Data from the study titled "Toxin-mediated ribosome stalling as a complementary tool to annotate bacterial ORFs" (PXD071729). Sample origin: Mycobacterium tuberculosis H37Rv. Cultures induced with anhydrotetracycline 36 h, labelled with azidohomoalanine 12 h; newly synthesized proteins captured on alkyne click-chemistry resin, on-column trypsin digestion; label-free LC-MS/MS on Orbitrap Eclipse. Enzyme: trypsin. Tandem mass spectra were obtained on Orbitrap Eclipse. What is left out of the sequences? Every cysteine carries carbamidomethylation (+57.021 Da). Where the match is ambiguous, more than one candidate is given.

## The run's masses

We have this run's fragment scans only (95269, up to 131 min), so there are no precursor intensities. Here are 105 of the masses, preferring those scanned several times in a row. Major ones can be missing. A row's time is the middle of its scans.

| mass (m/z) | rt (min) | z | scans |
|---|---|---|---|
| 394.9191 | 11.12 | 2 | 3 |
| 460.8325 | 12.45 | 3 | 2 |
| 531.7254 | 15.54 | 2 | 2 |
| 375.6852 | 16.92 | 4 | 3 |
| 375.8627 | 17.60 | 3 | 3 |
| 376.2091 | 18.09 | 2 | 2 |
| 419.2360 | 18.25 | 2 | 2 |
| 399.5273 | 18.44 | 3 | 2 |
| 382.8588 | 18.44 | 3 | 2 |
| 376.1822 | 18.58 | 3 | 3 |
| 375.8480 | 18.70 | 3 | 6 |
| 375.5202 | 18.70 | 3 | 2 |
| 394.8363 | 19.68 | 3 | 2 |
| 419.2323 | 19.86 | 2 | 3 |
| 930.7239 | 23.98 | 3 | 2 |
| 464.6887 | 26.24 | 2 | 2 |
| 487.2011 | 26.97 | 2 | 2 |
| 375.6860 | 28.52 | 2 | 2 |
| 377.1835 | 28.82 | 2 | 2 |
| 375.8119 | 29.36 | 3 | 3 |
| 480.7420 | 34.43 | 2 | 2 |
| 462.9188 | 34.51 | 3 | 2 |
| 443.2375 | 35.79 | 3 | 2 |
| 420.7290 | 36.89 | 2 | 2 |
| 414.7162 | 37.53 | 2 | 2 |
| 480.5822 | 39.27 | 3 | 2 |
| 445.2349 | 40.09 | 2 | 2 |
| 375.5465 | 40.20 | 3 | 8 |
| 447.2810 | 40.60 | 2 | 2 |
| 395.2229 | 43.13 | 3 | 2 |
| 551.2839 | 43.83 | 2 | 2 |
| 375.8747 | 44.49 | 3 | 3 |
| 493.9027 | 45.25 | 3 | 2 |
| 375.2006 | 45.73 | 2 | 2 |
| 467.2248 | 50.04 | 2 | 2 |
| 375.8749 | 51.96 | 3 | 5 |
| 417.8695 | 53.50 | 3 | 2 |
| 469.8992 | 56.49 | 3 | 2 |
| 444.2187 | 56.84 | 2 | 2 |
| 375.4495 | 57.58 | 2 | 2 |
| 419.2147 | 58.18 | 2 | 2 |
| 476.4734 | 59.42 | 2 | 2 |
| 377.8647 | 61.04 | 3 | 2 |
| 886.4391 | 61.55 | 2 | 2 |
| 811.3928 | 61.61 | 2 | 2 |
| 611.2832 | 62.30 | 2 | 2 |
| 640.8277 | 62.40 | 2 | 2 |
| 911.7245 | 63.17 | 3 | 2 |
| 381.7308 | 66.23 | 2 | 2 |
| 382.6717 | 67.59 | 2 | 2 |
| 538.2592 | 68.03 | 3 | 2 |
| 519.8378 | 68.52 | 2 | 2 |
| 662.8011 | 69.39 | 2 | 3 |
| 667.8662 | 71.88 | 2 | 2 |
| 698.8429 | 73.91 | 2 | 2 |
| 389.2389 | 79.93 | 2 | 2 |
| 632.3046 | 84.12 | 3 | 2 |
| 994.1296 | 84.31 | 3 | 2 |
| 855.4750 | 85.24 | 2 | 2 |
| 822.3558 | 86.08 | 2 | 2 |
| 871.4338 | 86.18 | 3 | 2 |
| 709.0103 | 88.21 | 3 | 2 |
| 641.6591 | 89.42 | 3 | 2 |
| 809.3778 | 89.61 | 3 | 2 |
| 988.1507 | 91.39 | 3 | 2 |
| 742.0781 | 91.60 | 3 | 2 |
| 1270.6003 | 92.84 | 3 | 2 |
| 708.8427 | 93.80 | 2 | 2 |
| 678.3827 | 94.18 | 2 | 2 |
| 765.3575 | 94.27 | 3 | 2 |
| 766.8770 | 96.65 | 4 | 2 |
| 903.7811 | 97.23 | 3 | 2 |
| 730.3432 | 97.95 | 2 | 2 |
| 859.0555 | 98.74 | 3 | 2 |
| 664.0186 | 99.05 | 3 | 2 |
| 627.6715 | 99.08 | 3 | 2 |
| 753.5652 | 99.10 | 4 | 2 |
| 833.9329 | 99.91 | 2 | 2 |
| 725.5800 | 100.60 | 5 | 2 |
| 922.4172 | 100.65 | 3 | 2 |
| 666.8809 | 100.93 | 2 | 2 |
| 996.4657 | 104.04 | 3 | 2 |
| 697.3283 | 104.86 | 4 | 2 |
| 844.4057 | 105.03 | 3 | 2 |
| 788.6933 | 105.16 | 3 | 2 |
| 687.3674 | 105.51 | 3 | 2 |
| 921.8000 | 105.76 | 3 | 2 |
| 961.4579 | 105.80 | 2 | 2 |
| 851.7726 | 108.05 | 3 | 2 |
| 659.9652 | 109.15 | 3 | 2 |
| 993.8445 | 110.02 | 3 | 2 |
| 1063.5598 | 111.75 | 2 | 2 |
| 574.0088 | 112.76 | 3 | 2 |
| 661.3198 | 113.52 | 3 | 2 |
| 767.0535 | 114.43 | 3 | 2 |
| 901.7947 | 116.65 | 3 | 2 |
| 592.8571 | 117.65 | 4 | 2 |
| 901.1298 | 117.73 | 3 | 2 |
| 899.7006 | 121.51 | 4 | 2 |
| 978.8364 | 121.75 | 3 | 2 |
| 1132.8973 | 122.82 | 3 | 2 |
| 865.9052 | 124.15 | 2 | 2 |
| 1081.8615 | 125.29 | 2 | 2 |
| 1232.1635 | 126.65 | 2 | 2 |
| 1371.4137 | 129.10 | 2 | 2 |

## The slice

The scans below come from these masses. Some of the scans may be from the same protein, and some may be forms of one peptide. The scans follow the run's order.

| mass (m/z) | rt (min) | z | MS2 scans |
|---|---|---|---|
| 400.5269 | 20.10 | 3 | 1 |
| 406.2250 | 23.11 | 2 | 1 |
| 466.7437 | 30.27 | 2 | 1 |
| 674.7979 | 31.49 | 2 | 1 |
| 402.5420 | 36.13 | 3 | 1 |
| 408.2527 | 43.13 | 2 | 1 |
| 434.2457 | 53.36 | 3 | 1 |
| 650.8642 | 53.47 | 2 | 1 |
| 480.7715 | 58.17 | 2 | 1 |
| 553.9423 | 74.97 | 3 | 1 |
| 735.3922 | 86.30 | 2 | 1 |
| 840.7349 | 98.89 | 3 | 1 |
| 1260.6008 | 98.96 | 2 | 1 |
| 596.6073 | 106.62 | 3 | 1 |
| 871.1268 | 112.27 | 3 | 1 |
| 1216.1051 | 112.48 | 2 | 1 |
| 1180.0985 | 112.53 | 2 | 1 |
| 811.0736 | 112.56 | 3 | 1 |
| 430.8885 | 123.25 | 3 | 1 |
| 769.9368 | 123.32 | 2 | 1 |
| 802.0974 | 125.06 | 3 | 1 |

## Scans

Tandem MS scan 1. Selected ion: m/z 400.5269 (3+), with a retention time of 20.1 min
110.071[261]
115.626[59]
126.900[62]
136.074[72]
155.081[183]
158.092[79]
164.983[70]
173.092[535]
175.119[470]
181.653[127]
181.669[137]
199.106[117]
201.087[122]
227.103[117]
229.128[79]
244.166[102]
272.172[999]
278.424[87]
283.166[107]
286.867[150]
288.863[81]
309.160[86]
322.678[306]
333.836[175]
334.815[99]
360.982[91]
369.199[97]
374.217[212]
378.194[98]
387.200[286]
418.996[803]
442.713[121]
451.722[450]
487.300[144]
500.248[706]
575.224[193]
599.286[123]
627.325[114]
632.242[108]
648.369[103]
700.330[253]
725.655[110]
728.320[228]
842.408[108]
Top candidate: AEPEESREPR
P(correct): 99%
Close rivals: n/a
Peak identities: 158.092 -> y1-NH3; 173.092 -> a2; 175.119 -> y1; 199.106 -> EP-CO internal; 201.087 -> b2; 227.103 -> EP internal; 272.172 -> y2; 322.678 -> y5^2+; 333.836 -> y8^3+; 378.194 -> y6-H2O^2+; 387.200 -> y6^2+; 442.713 -> y7-H2O^2+; 451.722 -> y7^2+; 500.248 -> y8^2+; 627.325 -> y5-NH3; 728.320 -> PEESRE internal

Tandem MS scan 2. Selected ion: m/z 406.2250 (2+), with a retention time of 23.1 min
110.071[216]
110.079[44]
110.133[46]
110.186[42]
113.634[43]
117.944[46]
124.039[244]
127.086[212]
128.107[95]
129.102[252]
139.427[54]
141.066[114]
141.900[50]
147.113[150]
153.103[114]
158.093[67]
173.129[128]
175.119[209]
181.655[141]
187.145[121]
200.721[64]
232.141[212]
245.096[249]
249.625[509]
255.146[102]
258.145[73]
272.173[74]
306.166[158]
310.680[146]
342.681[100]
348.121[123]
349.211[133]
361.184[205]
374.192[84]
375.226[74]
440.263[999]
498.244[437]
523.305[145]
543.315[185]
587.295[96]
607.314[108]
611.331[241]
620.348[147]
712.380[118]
Top candidate: VTLHEGR
P(correct): 99%
Close rivals: n/a
Peak identities: 110.071 -> H immonium; 158.093 -> y1-NH3; 173.129 -> a2; 175.119 -> y1; 232.141 -> y2; 249.625 -> y4^2+; 306.166 -> y5^2+; 361.184 -> y3; 498.244 -> y4; 611.331 -> y5; 712.380 -> y6

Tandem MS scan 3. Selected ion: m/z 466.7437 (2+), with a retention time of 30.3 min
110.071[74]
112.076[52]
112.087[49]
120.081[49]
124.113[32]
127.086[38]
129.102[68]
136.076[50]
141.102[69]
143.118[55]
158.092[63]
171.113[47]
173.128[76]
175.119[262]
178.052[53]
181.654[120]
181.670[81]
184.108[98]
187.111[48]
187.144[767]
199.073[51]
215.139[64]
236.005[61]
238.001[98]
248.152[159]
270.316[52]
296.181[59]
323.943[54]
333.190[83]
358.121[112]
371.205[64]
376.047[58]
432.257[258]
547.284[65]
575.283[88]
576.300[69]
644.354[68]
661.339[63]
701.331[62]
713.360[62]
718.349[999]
Top candidate: TIGNDVSAR
P(correct): 99%
Close rivals: n/a
Peak identities: 112.087 -> R-NH3 immonium; 143.118 -> IG-CO internal; 158.092 -> y1-NH3; 171.113 -> IG internal; 175.119 -> y1; 187.144 -> a2; 215.139 -> b2; 333.190 -> y3; 432.257 -> y4; 547.284 -> y5; 718.349 -> y7

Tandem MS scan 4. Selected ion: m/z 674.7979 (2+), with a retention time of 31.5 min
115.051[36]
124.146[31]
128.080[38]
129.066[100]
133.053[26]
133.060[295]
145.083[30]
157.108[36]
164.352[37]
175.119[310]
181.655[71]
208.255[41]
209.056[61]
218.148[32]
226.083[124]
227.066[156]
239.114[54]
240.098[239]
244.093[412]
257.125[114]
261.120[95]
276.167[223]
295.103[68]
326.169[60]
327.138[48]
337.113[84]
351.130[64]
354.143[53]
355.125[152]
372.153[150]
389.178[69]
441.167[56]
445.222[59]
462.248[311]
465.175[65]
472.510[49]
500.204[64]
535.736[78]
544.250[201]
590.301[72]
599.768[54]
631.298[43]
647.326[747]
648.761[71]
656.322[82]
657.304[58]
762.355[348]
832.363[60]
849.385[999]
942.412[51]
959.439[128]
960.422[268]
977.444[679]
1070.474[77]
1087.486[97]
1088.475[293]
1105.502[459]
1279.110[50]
Top candidate: DQQQSDGQWTR
P(correct): 99%
Close rivals: n/a
Peak identities: 157.108 -> y1-H2O; 175.119 -> y1; 226.083 -> b2-H2O; 227.066 -> b2-NH3; 244.093 -> b2; 257.125 -> QQ internal; 276.167 -> y2; 354.143 -> b3-H2O; 355.125 -> b3-NH3; 372.153 -> b3; 445.222 -> y3-NH3; 462.248 -> y3; 544.250 -> y9-H2O^2+; 590.301 -> y4; 647.326 -> y5; 762.355 -> y6; 832.363 -> y7-NH3; 849.385 -> y7; 959.439 -> y8-H2O; 960.422 -> y8-NH3; 977.444 -> y8; 1087.486 -> y9-H2O; 1088.475 -> y9-NH3; 1105.502 -> y9

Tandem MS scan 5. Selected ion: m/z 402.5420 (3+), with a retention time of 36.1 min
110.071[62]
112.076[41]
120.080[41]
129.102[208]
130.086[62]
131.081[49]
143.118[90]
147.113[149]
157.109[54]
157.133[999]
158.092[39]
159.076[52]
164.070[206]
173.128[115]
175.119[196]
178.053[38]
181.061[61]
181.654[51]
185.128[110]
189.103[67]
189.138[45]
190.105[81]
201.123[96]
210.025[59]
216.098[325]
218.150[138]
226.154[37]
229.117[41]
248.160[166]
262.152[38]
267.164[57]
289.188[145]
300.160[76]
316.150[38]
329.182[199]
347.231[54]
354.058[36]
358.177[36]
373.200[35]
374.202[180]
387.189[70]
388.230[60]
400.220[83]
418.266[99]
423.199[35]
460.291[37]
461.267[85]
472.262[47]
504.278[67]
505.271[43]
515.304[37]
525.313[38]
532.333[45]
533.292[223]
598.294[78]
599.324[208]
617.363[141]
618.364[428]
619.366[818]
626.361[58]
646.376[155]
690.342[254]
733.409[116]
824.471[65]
Top candidate: no peptide assigned
Part of the spectrum fits: ASLDAVTK/2 at m/z 402.73, with 147.113 -> y1; 159.076 -> b2; 248.160 -> y2; 347.231 -> y3; 387.189 -> b4; 418.266 -> y4; 533.292 -> y5; 646.376 -> y6; 733.409 -> y7

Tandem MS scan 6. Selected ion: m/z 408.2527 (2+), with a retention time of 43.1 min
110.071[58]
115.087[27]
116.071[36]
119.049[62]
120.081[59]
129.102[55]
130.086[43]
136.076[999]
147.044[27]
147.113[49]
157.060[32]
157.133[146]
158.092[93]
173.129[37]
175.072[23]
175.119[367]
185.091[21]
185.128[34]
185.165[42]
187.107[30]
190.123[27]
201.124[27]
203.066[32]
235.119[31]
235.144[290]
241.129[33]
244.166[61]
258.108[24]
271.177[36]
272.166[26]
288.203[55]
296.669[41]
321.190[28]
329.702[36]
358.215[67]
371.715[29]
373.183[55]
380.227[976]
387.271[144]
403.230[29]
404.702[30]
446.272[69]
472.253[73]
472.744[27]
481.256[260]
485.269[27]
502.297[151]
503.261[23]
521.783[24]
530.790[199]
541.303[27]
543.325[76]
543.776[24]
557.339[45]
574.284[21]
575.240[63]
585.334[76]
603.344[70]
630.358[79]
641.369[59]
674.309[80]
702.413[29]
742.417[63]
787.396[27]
Top candidate: LDSLLVR
P(correct): 30%
Close rivals: n/a
Peak identities: 158.092 -> y1-NH3; 175.119 -> y1; 201.124 -> a2; 387.271 -> y3; 702.413 -> y6

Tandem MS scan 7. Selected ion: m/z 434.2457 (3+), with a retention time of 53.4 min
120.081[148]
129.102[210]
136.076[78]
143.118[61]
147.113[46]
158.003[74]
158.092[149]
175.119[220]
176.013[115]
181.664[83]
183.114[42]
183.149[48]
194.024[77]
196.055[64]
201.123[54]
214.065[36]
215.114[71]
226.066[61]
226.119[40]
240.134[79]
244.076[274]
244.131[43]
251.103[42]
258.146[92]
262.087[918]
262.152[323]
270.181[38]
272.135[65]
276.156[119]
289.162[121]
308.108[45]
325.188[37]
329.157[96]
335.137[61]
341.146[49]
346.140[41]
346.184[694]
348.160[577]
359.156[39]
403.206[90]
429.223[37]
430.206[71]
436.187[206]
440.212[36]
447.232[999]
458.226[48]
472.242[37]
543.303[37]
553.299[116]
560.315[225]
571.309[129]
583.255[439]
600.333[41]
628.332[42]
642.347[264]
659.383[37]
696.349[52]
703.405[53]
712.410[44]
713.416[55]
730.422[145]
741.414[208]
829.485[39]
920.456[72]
Top candidate: LDDKVAVITGGGR
P(correct): 99%
Close rivals: n/a
Peak identities: 158.092 -> y1-NH3; 175.119 -> y1; 201.123 -> a2; 215.114 -> y2-NH3; 244.131 -> DK internal; 270.181 -> VAV internal; 272.135 -> y3-NH3; 289.162 -> y3; 329.157 -> y4-NH3; 346.184 -> y4; 359.156 -> DDK internal; 429.223 -> y5-H2O; 430.206 -> y5-NH3; 447.232 -> y5; 458.226 -> DDKV internal; 472.242 -> b4; 553.299 -> b5-H2O; 560.315 -> y6; 571.309 -> b5; 642.347 -> b6; 659.383 -> y7; 712.410 -> y8-H2O; 713.416 -> a7; 730.422 -> y8; 741.414 -> b7; 829.485 -> y9

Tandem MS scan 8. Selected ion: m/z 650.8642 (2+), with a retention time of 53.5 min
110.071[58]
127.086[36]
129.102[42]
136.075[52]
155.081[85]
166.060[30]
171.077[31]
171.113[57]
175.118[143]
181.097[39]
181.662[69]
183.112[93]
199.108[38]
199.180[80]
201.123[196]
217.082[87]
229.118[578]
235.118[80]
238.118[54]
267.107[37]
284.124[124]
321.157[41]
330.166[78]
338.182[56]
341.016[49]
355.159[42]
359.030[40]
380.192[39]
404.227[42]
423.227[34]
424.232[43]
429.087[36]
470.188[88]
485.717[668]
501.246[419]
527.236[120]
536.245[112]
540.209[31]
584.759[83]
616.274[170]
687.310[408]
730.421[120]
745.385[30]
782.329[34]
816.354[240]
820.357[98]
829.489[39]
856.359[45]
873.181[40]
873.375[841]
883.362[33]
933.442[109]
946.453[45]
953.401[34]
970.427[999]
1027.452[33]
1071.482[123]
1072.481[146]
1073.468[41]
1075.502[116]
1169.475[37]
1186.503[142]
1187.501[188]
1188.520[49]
The same neutral mass as scan 7, at another charge and at about the same time. Recurring here: that scan's y1, y8 and y9.
Top candidate: LDDKVAVITGGGR
P(correct): 90%
Close rivals: n/a
Peak identities: 175.118 -> y1; 201.123 -> a2; 229.118 -> b2; 730.421 -> y8; 829.489 -> y9
Another precursor seems to contribute: IDTPGEADYYR/2 at m/z 650.30, with 330.166 -> b3; 338.182 -> y2; 501.246 -> y3; 616.274 -> y4; 687.310 -> y5; 816.354 -> y6; 873.375 -> y7; 970.427 -> y8; 1186.503 -> y10

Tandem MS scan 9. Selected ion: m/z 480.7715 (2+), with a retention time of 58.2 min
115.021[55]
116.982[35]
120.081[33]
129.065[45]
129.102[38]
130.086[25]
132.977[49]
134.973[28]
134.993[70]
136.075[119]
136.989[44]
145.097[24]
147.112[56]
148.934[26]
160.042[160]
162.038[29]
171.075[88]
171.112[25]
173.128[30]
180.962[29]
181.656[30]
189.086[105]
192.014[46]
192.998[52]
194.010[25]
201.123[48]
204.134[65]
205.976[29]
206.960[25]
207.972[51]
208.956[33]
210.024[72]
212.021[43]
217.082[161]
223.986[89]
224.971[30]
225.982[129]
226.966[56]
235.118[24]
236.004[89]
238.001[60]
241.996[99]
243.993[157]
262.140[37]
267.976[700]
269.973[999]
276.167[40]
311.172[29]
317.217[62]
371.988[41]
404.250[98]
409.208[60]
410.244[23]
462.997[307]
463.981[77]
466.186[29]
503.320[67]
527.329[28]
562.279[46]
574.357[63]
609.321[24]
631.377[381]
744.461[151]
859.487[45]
Top candidate: TDIGAVSLGK
P(correct): 99%
Close rivals: n/a
Peak identities: 129.102 -> y1-H2O; 130.086 -> y1-NH3; 147.112 -> y1; 189.086 -> a2; 204.134 -> y2; 217.082 -> b2; 317.217 -> y3; 404.250 -> y4; 503.320 -> y5; 574.357 -> y6; 631.377 -> y7; 744.461 -> y8; 859.487 -> y9

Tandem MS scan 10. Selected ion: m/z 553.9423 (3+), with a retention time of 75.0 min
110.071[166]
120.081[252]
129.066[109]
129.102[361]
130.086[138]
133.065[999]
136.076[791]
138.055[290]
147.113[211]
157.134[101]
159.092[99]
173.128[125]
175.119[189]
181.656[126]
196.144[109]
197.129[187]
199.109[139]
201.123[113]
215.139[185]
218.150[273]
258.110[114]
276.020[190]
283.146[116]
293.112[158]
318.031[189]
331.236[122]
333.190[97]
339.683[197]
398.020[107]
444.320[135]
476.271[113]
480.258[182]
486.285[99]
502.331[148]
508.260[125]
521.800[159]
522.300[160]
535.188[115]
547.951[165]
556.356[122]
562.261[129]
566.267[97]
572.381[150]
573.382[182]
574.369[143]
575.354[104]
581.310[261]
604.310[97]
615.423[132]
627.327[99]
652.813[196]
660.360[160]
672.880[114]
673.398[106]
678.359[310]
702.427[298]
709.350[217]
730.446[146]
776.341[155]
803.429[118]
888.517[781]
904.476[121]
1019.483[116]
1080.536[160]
Top candidate: EIAEHPFGTPTFTGR
P(correct): 99%
Close rivals: n/a
Peak identities: 110.071 -> H immonium; 120.081 -> F immonium; 175.119 -> y1; 215.139 -> a2; 333.190 -> y3; 339.683 -> y6^2+; 480.258 -> y4; 562.261 -> b5-H2O; 581.310 -> y5; 678.359 -> y6; 709.350 -> y13^2+

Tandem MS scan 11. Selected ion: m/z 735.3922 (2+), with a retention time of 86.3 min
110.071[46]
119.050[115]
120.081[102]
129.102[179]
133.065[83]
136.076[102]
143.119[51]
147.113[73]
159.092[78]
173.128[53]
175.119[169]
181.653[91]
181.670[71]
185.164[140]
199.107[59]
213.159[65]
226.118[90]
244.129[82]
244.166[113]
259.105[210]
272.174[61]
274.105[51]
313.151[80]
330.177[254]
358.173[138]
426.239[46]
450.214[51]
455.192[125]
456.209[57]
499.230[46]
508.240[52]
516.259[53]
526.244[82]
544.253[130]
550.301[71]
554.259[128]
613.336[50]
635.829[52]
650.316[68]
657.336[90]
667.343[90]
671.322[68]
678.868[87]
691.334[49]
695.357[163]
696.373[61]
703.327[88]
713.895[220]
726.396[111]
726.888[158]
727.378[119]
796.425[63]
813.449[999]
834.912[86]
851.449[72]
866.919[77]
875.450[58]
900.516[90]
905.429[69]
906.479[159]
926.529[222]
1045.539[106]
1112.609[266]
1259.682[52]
Top candidate: SGGGVWIPNNEVLK
P(correct): 90%
Close rivals: n/a
Peak identities: 129.102 -> y1-H2O; 147.113 -> y1; 159.092 -> W immonium; 259.105 -> b4; 330.177 -> a5; 358.173 -> b5; 455.192 -> PNNE internal; 516.259 -> a6; 526.244 -> b6-H2O; 544.253 -> b6; 554.259 -> PNNEV internal; 657.336 -> b7; 667.343 -> PNNEVL internal; 726.396 -> p-H2O^2+; 796.425 -> y7-NH3; 813.449 -> y7; 926.529 -> y8; 1112.609 -> y9

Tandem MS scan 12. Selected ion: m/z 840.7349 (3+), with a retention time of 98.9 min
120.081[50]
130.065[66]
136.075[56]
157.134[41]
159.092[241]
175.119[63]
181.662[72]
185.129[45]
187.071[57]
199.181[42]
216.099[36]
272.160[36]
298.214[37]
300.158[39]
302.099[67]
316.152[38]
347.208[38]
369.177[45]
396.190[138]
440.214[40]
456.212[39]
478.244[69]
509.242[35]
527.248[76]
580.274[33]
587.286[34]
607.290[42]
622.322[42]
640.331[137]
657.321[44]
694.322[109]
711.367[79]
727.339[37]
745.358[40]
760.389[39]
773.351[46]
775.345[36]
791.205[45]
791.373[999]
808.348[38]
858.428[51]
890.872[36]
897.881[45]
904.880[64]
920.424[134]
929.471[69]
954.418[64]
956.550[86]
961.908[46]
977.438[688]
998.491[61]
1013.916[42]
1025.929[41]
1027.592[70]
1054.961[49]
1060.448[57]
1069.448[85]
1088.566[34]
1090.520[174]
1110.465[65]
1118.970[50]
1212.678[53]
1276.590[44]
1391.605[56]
Top candidate: IASPDGVAFASIDGELGEPSEMTAR
P(correct): 99%
Close rivals: n/a
Peak identities: 120.081 -> F immonium; 157.134 -> a2; 175.119 -> y1; 185.129 -> b2; 187.071 -> GE internal; 272.160 -> b3; 300.158 -> GEL internal; 302.099 -> DGE internal; 316.152 -> SID internal; 347.208 -> y3; 369.177 -> PDGV internal; 396.190 -> y7^2+; 440.214 -> PDGVA internal; 478.244 -> y4; 587.286 -> PDGVAF internal; 607.290 -> y5; 622.322 -> b7-H2O; 640.331 -> b7; 694.322 -> y6; 711.367 -> b8; 773.351 -> y7-H2O; 791.373 -> y7; 858.428 -> b9; 920.424 -> y8; 929.471 -> b10; 977.438 -> y9; 998.491 -> b11-H2O; 1090.520 -> y10; 1276.590 -> y12; 1391.605 -> y13

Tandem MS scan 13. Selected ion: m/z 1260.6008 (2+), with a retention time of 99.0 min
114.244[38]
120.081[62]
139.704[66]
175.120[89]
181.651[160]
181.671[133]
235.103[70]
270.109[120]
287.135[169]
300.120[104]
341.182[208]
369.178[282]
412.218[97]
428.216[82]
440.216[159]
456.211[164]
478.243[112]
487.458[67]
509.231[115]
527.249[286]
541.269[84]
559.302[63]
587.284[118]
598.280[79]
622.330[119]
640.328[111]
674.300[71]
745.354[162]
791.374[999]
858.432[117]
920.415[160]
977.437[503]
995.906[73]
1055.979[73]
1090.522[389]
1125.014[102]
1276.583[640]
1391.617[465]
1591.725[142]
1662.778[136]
Same neutral mass as scan 12, at another charge and at about the same time. The peaks in common include scan 12's y1, y4, y7, y8, y9, y10, y12 and y13.
Top candidate: IASPDGVAFASIDGELGEPSEMTAR
P(correct): 99%
Close rivals: n/a
Peak identities: 120.081 -> F immonium; 175.120 -> y1; 270.109 -> PDG internal; 300.120 -> SPD internal; 369.178 -> PDGV internal; 440.216 -> PDGVA internal; 478.243 -> y4; 541.269 -> b6; 587.284 -> PDGVAF internal; 622.330 -> b7-H2O; 640.328 -> b7; 791.374 -> y7; 858.432 -> b9; 920.415 -> y8; 977.437 -> y9; 1090.522 -> y10; 1125.014 -> y22^2+; 1276.583 -> y12; 1391.617 -> y13; 1591.725 -> y15; 1662.778 -> y16

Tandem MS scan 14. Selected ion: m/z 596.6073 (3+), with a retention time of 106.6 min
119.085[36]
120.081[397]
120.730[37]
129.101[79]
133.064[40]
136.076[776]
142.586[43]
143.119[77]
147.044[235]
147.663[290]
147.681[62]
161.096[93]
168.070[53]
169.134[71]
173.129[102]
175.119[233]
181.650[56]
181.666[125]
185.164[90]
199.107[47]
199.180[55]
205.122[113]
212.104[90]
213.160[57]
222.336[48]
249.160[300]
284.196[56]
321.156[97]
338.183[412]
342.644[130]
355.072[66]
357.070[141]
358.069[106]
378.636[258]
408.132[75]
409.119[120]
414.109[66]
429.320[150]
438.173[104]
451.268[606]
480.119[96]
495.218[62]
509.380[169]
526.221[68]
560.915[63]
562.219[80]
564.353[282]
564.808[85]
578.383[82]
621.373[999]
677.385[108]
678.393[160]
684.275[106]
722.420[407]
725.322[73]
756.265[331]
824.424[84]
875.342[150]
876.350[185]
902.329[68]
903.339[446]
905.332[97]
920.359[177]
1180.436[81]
Top candidate: none found

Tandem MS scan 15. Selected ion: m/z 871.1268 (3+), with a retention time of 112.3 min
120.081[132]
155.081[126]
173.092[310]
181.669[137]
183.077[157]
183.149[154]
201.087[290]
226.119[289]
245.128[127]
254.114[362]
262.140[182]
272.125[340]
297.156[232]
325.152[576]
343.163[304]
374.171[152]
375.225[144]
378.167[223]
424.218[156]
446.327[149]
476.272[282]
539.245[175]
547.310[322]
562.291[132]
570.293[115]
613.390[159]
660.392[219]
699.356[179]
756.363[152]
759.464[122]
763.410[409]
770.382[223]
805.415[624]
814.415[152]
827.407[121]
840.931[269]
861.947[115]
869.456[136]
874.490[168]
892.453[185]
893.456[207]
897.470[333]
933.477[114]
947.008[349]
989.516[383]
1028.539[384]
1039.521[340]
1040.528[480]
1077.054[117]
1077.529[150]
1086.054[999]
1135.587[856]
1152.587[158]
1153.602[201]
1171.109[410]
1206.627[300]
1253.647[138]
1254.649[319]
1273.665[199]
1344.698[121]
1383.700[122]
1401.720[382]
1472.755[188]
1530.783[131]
Top candidate: not identified
Part of the spectrum fits: EAAAVDYVLAHAGAGNIDDVLATIDK/3 at m/z 871.45, with 201.087 -> b2; 262.140 -> y2; 272.125 -> b3; 343.163 -> b4; 375.225 -> y3; 476.272 -> y4; 547.310 -> y5; 660.392 -> y6; 759.464 -> y7; 874.490 -> y8; 989.516 -> y9; 1273.665 -> y12; 1344.698 -> y13; 1401.720 -> y14; 1472.755 -> y15

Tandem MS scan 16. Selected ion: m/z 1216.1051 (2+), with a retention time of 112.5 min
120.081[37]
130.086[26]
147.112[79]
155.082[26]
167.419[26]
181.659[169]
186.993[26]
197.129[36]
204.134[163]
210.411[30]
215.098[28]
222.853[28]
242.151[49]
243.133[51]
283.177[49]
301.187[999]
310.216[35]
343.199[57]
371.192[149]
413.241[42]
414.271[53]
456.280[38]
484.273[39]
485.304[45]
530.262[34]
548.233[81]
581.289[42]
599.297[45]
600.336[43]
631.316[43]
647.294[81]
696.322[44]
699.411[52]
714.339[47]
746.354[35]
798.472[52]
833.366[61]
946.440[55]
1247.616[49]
Top candidate: AGIELDDGPAFVDDFAVVDAIPGK
P(correct): 99%
Close rivals: n/a
Peak identities: 120.081 -> F immonium; 130.086 -> y1-NH3; 147.112 -> y1; 155.082 -> GP internal; 204.134 -> y2; 242.151 -> b3; 243.133 -> IE internal; 283.177 -> y3-H2O; 301.187 -> y3; 343.199 -> a4; 371.192 -> b4; 413.241 -> GIEL internal; 414.271 -> y4; 456.280 -> a5; 484.273 -> b5; 485.304 -> y5; 530.262 -> PAFVD internal; 581.289 -> b6-H2O; 599.297 -> b6; 600.336 -> y6; 696.322 -> b7-H2O; 699.411 -> y7; 714.339 -> b7; 798.472 -> y8

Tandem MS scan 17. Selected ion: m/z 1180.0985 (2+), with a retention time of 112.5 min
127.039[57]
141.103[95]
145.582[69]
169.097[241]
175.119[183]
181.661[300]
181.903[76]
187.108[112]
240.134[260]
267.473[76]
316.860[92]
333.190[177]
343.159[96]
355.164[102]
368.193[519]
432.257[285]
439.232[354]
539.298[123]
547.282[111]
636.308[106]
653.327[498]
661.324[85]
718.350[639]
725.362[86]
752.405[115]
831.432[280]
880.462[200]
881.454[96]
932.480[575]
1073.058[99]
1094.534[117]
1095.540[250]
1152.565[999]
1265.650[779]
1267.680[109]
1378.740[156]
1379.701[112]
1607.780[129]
Relative to scan 3, the neutral mass is about 1426.71 Da heavier. Recurring here: scan 3's y1, y3, y4, y5 and y7.
Top candidate: DVPAAQAVDNILGYTIGNDVSAR
P(correct): 99%
Close rivals: n/a
Peak identities: 141.103 -> PA-CO internal; 169.097 -> PA internal; 175.119 -> y1; 187.108 -> a2; 240.134 -> PAA internal; 333.190 -> y3; 343.159 -> DNI internal; 368.193 -> PAAQ internal; 432.257 -> y4; 439.232 -> PAAQA internal; 547.282 -> y5; 636.308 -> b7-NH3; 653.327 -> b7; 661.324 -> y6; 718.350 -> y7; 752.405 -> b8; 831.432 -> y8; 880.462 -> y17-H2O^2+; 932.480 -> y9; 1073.058 -> y21^2+; 1094.534 -> b11; 1095.540 -> y10; 1152.565 -> y11; 1265.650 -> y12; 1378.740 -> y13; 1607.780 -> y15

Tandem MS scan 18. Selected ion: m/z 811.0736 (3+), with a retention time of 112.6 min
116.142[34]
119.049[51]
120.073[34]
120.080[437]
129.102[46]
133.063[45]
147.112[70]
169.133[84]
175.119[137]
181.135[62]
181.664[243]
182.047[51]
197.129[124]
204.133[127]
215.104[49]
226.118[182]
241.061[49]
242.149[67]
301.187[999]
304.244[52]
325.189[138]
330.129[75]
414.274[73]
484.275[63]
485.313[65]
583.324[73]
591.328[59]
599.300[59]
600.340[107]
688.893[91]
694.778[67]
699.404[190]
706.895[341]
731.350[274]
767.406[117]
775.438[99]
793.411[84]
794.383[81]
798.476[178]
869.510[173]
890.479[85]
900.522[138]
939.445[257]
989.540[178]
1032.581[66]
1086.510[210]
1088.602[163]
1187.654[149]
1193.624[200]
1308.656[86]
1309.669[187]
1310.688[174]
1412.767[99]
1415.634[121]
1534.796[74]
The same neutral mass as scan 16, at another charge and at about the same time. The peaks in common include that scan's y1, y2, y3, y4, y5, y6, y7 and y8.
Top candidate: AGIELDDGPAFVDDFAVVDAIPGK
P(correct): 99%
Close rivals: n/a
Peak identities: 120.080 -> F immonium; 129.102 -> y1-H2O; 147.112 -> y1; 204.133 -> y2; 215.104 -> VD internal; 226.118 -> GPA internal; 242.149 -> b3; 301.187 -> y3; 330.129 -> VDD internal; 414.274 -> y4; 484.275 -> b5; 485.313 -> y5; 599.300 -> b6; 600.340 -> y6; 699.404 -> y7; 798.476 -> y8; 869.510 -> y9; 939.445 -> b10; 1086.510 -> b11; 1415.634 -> b14

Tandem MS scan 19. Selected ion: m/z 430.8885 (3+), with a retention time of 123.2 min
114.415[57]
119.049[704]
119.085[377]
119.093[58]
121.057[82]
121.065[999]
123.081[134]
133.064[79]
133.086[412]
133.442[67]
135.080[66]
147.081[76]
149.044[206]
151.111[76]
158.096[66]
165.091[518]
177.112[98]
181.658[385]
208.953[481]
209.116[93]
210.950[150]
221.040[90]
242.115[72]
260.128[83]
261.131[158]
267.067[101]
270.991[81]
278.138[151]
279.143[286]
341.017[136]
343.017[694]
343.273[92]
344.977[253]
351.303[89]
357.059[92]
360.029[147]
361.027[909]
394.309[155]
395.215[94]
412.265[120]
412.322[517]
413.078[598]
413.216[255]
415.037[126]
Top candidate: unknown

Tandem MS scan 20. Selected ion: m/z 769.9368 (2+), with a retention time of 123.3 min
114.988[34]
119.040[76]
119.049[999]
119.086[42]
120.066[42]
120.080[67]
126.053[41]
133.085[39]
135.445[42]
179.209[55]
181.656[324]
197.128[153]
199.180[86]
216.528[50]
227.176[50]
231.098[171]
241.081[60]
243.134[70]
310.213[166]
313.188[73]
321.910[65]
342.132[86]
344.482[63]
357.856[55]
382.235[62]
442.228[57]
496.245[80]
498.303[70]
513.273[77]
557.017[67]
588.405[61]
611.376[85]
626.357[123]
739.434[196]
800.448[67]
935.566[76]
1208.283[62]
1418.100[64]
Top candidate: QALEALIPVLLEET
P(correct): 99%
Close rivals: n/a
Peak identities: 120.066 -> y1; 231.098 -> y2-H2O; 310.213 -> IPV internal; 313.188 -> b3; 442.228 -> b4; 496.245 -> b5-NH3; 513.273 -> b5; 626.357 -> b6; 739.434 -> b7; 800.448 -> y7; 935.566 -> b9

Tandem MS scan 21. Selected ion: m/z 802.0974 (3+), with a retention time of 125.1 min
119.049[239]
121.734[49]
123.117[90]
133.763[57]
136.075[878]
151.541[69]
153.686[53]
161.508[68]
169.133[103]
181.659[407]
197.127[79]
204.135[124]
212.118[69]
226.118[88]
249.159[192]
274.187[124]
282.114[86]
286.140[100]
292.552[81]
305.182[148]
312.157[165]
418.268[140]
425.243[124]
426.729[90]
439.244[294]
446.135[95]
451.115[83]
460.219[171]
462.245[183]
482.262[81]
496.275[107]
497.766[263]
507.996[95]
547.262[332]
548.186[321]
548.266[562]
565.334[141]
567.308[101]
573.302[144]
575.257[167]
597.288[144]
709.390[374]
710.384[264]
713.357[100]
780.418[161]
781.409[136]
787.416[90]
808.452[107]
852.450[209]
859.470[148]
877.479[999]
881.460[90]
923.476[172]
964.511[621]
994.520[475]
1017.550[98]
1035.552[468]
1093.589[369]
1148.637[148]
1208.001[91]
Top candidate: LGDPVDIAAAAVYLASPAGSFLTGK
P(correct): 99%
Close rivals: n/a
Peak identities: 136.075 -> Y immonium; 169.133 -> PV-CO internal; 197.127 -> PV internal; 204.135 -> y2; 226.118 -> PAG internal; 286.140 -> b3; 305.182 -> y3; 312.157 -> DPV internal; 418.268 -> y4; 425.243 -> PVDI internal; 439.244 -> y9^2+; 460.219 -> PAGSF internal; 482.262 -> b5; 496.275 -> PVDIA internal; 565.334 -> y5; 573.302 -> PAGSFL internal; 597.288 -> b6; 709.390 -> y7; 780.418 -> y8; 781.409 -> b8; 852.450 -> b9; 859.470 -> y9-H2O; 877.479 -> y9; 923.476 -> b10; 964.511 -> y10; 994.520 -> b11; 1017.550 -> y11-H2O; 1035.552 -> y11; 1093.589 -> b12; 1148.637 -> y12

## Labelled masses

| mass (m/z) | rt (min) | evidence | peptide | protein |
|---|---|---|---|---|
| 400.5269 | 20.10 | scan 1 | AEPEESREPR | Rv1711 |
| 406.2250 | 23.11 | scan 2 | VTLHEGR | Rv1711 |
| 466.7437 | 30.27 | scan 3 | TIGNDVSAR | Rv2993c |
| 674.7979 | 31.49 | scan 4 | DQQQSDGQWTR | Rv2993c |
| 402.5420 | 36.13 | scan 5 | unknown | - |
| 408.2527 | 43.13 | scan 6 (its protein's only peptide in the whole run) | LDSLLVR (only a guess) | ilvB2, if the peptide is right (rests on one peptide) |
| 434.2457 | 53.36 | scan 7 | LDDKVAVITGGGR | Rv0927c |
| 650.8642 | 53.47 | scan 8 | LDDKVAVITGGGR | Rv0927c |
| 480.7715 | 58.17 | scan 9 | TDIGAVSLGK | Rv1711 |
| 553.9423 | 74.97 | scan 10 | EIAEHPFGTPTFTGR | Rv2993c |
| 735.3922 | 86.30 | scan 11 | SGGGVWIPNNEVLK | kstD |
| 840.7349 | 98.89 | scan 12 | IASPDGVAFASIDGELGEPSEMTAR | Rv2993c |
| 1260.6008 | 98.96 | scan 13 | IASPDGVAFASIDGELGEPSEMTAR | Rv2993c |
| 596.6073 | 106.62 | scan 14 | unknown | - |
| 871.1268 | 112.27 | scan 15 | unknown | - |
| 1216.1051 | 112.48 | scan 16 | AGIELDDGPAFVDDFAVVDAIPGK | Rv1711 |
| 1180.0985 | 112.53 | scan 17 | DVPAAQAVDNILGYTIGNDVSAR | Rv2993c |
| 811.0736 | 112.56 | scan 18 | AGIELDDGPAFVDDFAVVDAIPGK | Rv1711 |
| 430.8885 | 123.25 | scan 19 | unknown | - |
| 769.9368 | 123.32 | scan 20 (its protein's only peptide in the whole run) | QALEALIPVLLEET | Probable transcriptional regulatory protein (Probably TetR/AcrR-family) (O07229) (rests on one peptide) |
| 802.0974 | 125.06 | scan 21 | LGDPVDIAAAAVYLASPAGSFLTGK | Rv0927c |

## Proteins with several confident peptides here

- Scans 1, 2, 9, 16 and 18: 4 peptides of Uncharacterized RNA pseudouridine synthase Rv1711 (Rv1711, P9WHQ1). These scans cover residues 3-12, 167-190, 195-201 and 222-231 of its 254 residues.
- Scans 3, 4, 10, 12, 13 and 17: 5 peptides of Protein Rv2993c (Rv2993c, I6Y276). These scans cover residues 6-45 and 127-160 of its 265 residues.
- Scans 7, 8 and 21: 2 peptides of Uncharacterized oxidoreductase Rv0927c (Rv0927c, P9WGQ5). These scans cover residues 8-20 and 219-243 of its 263 residues.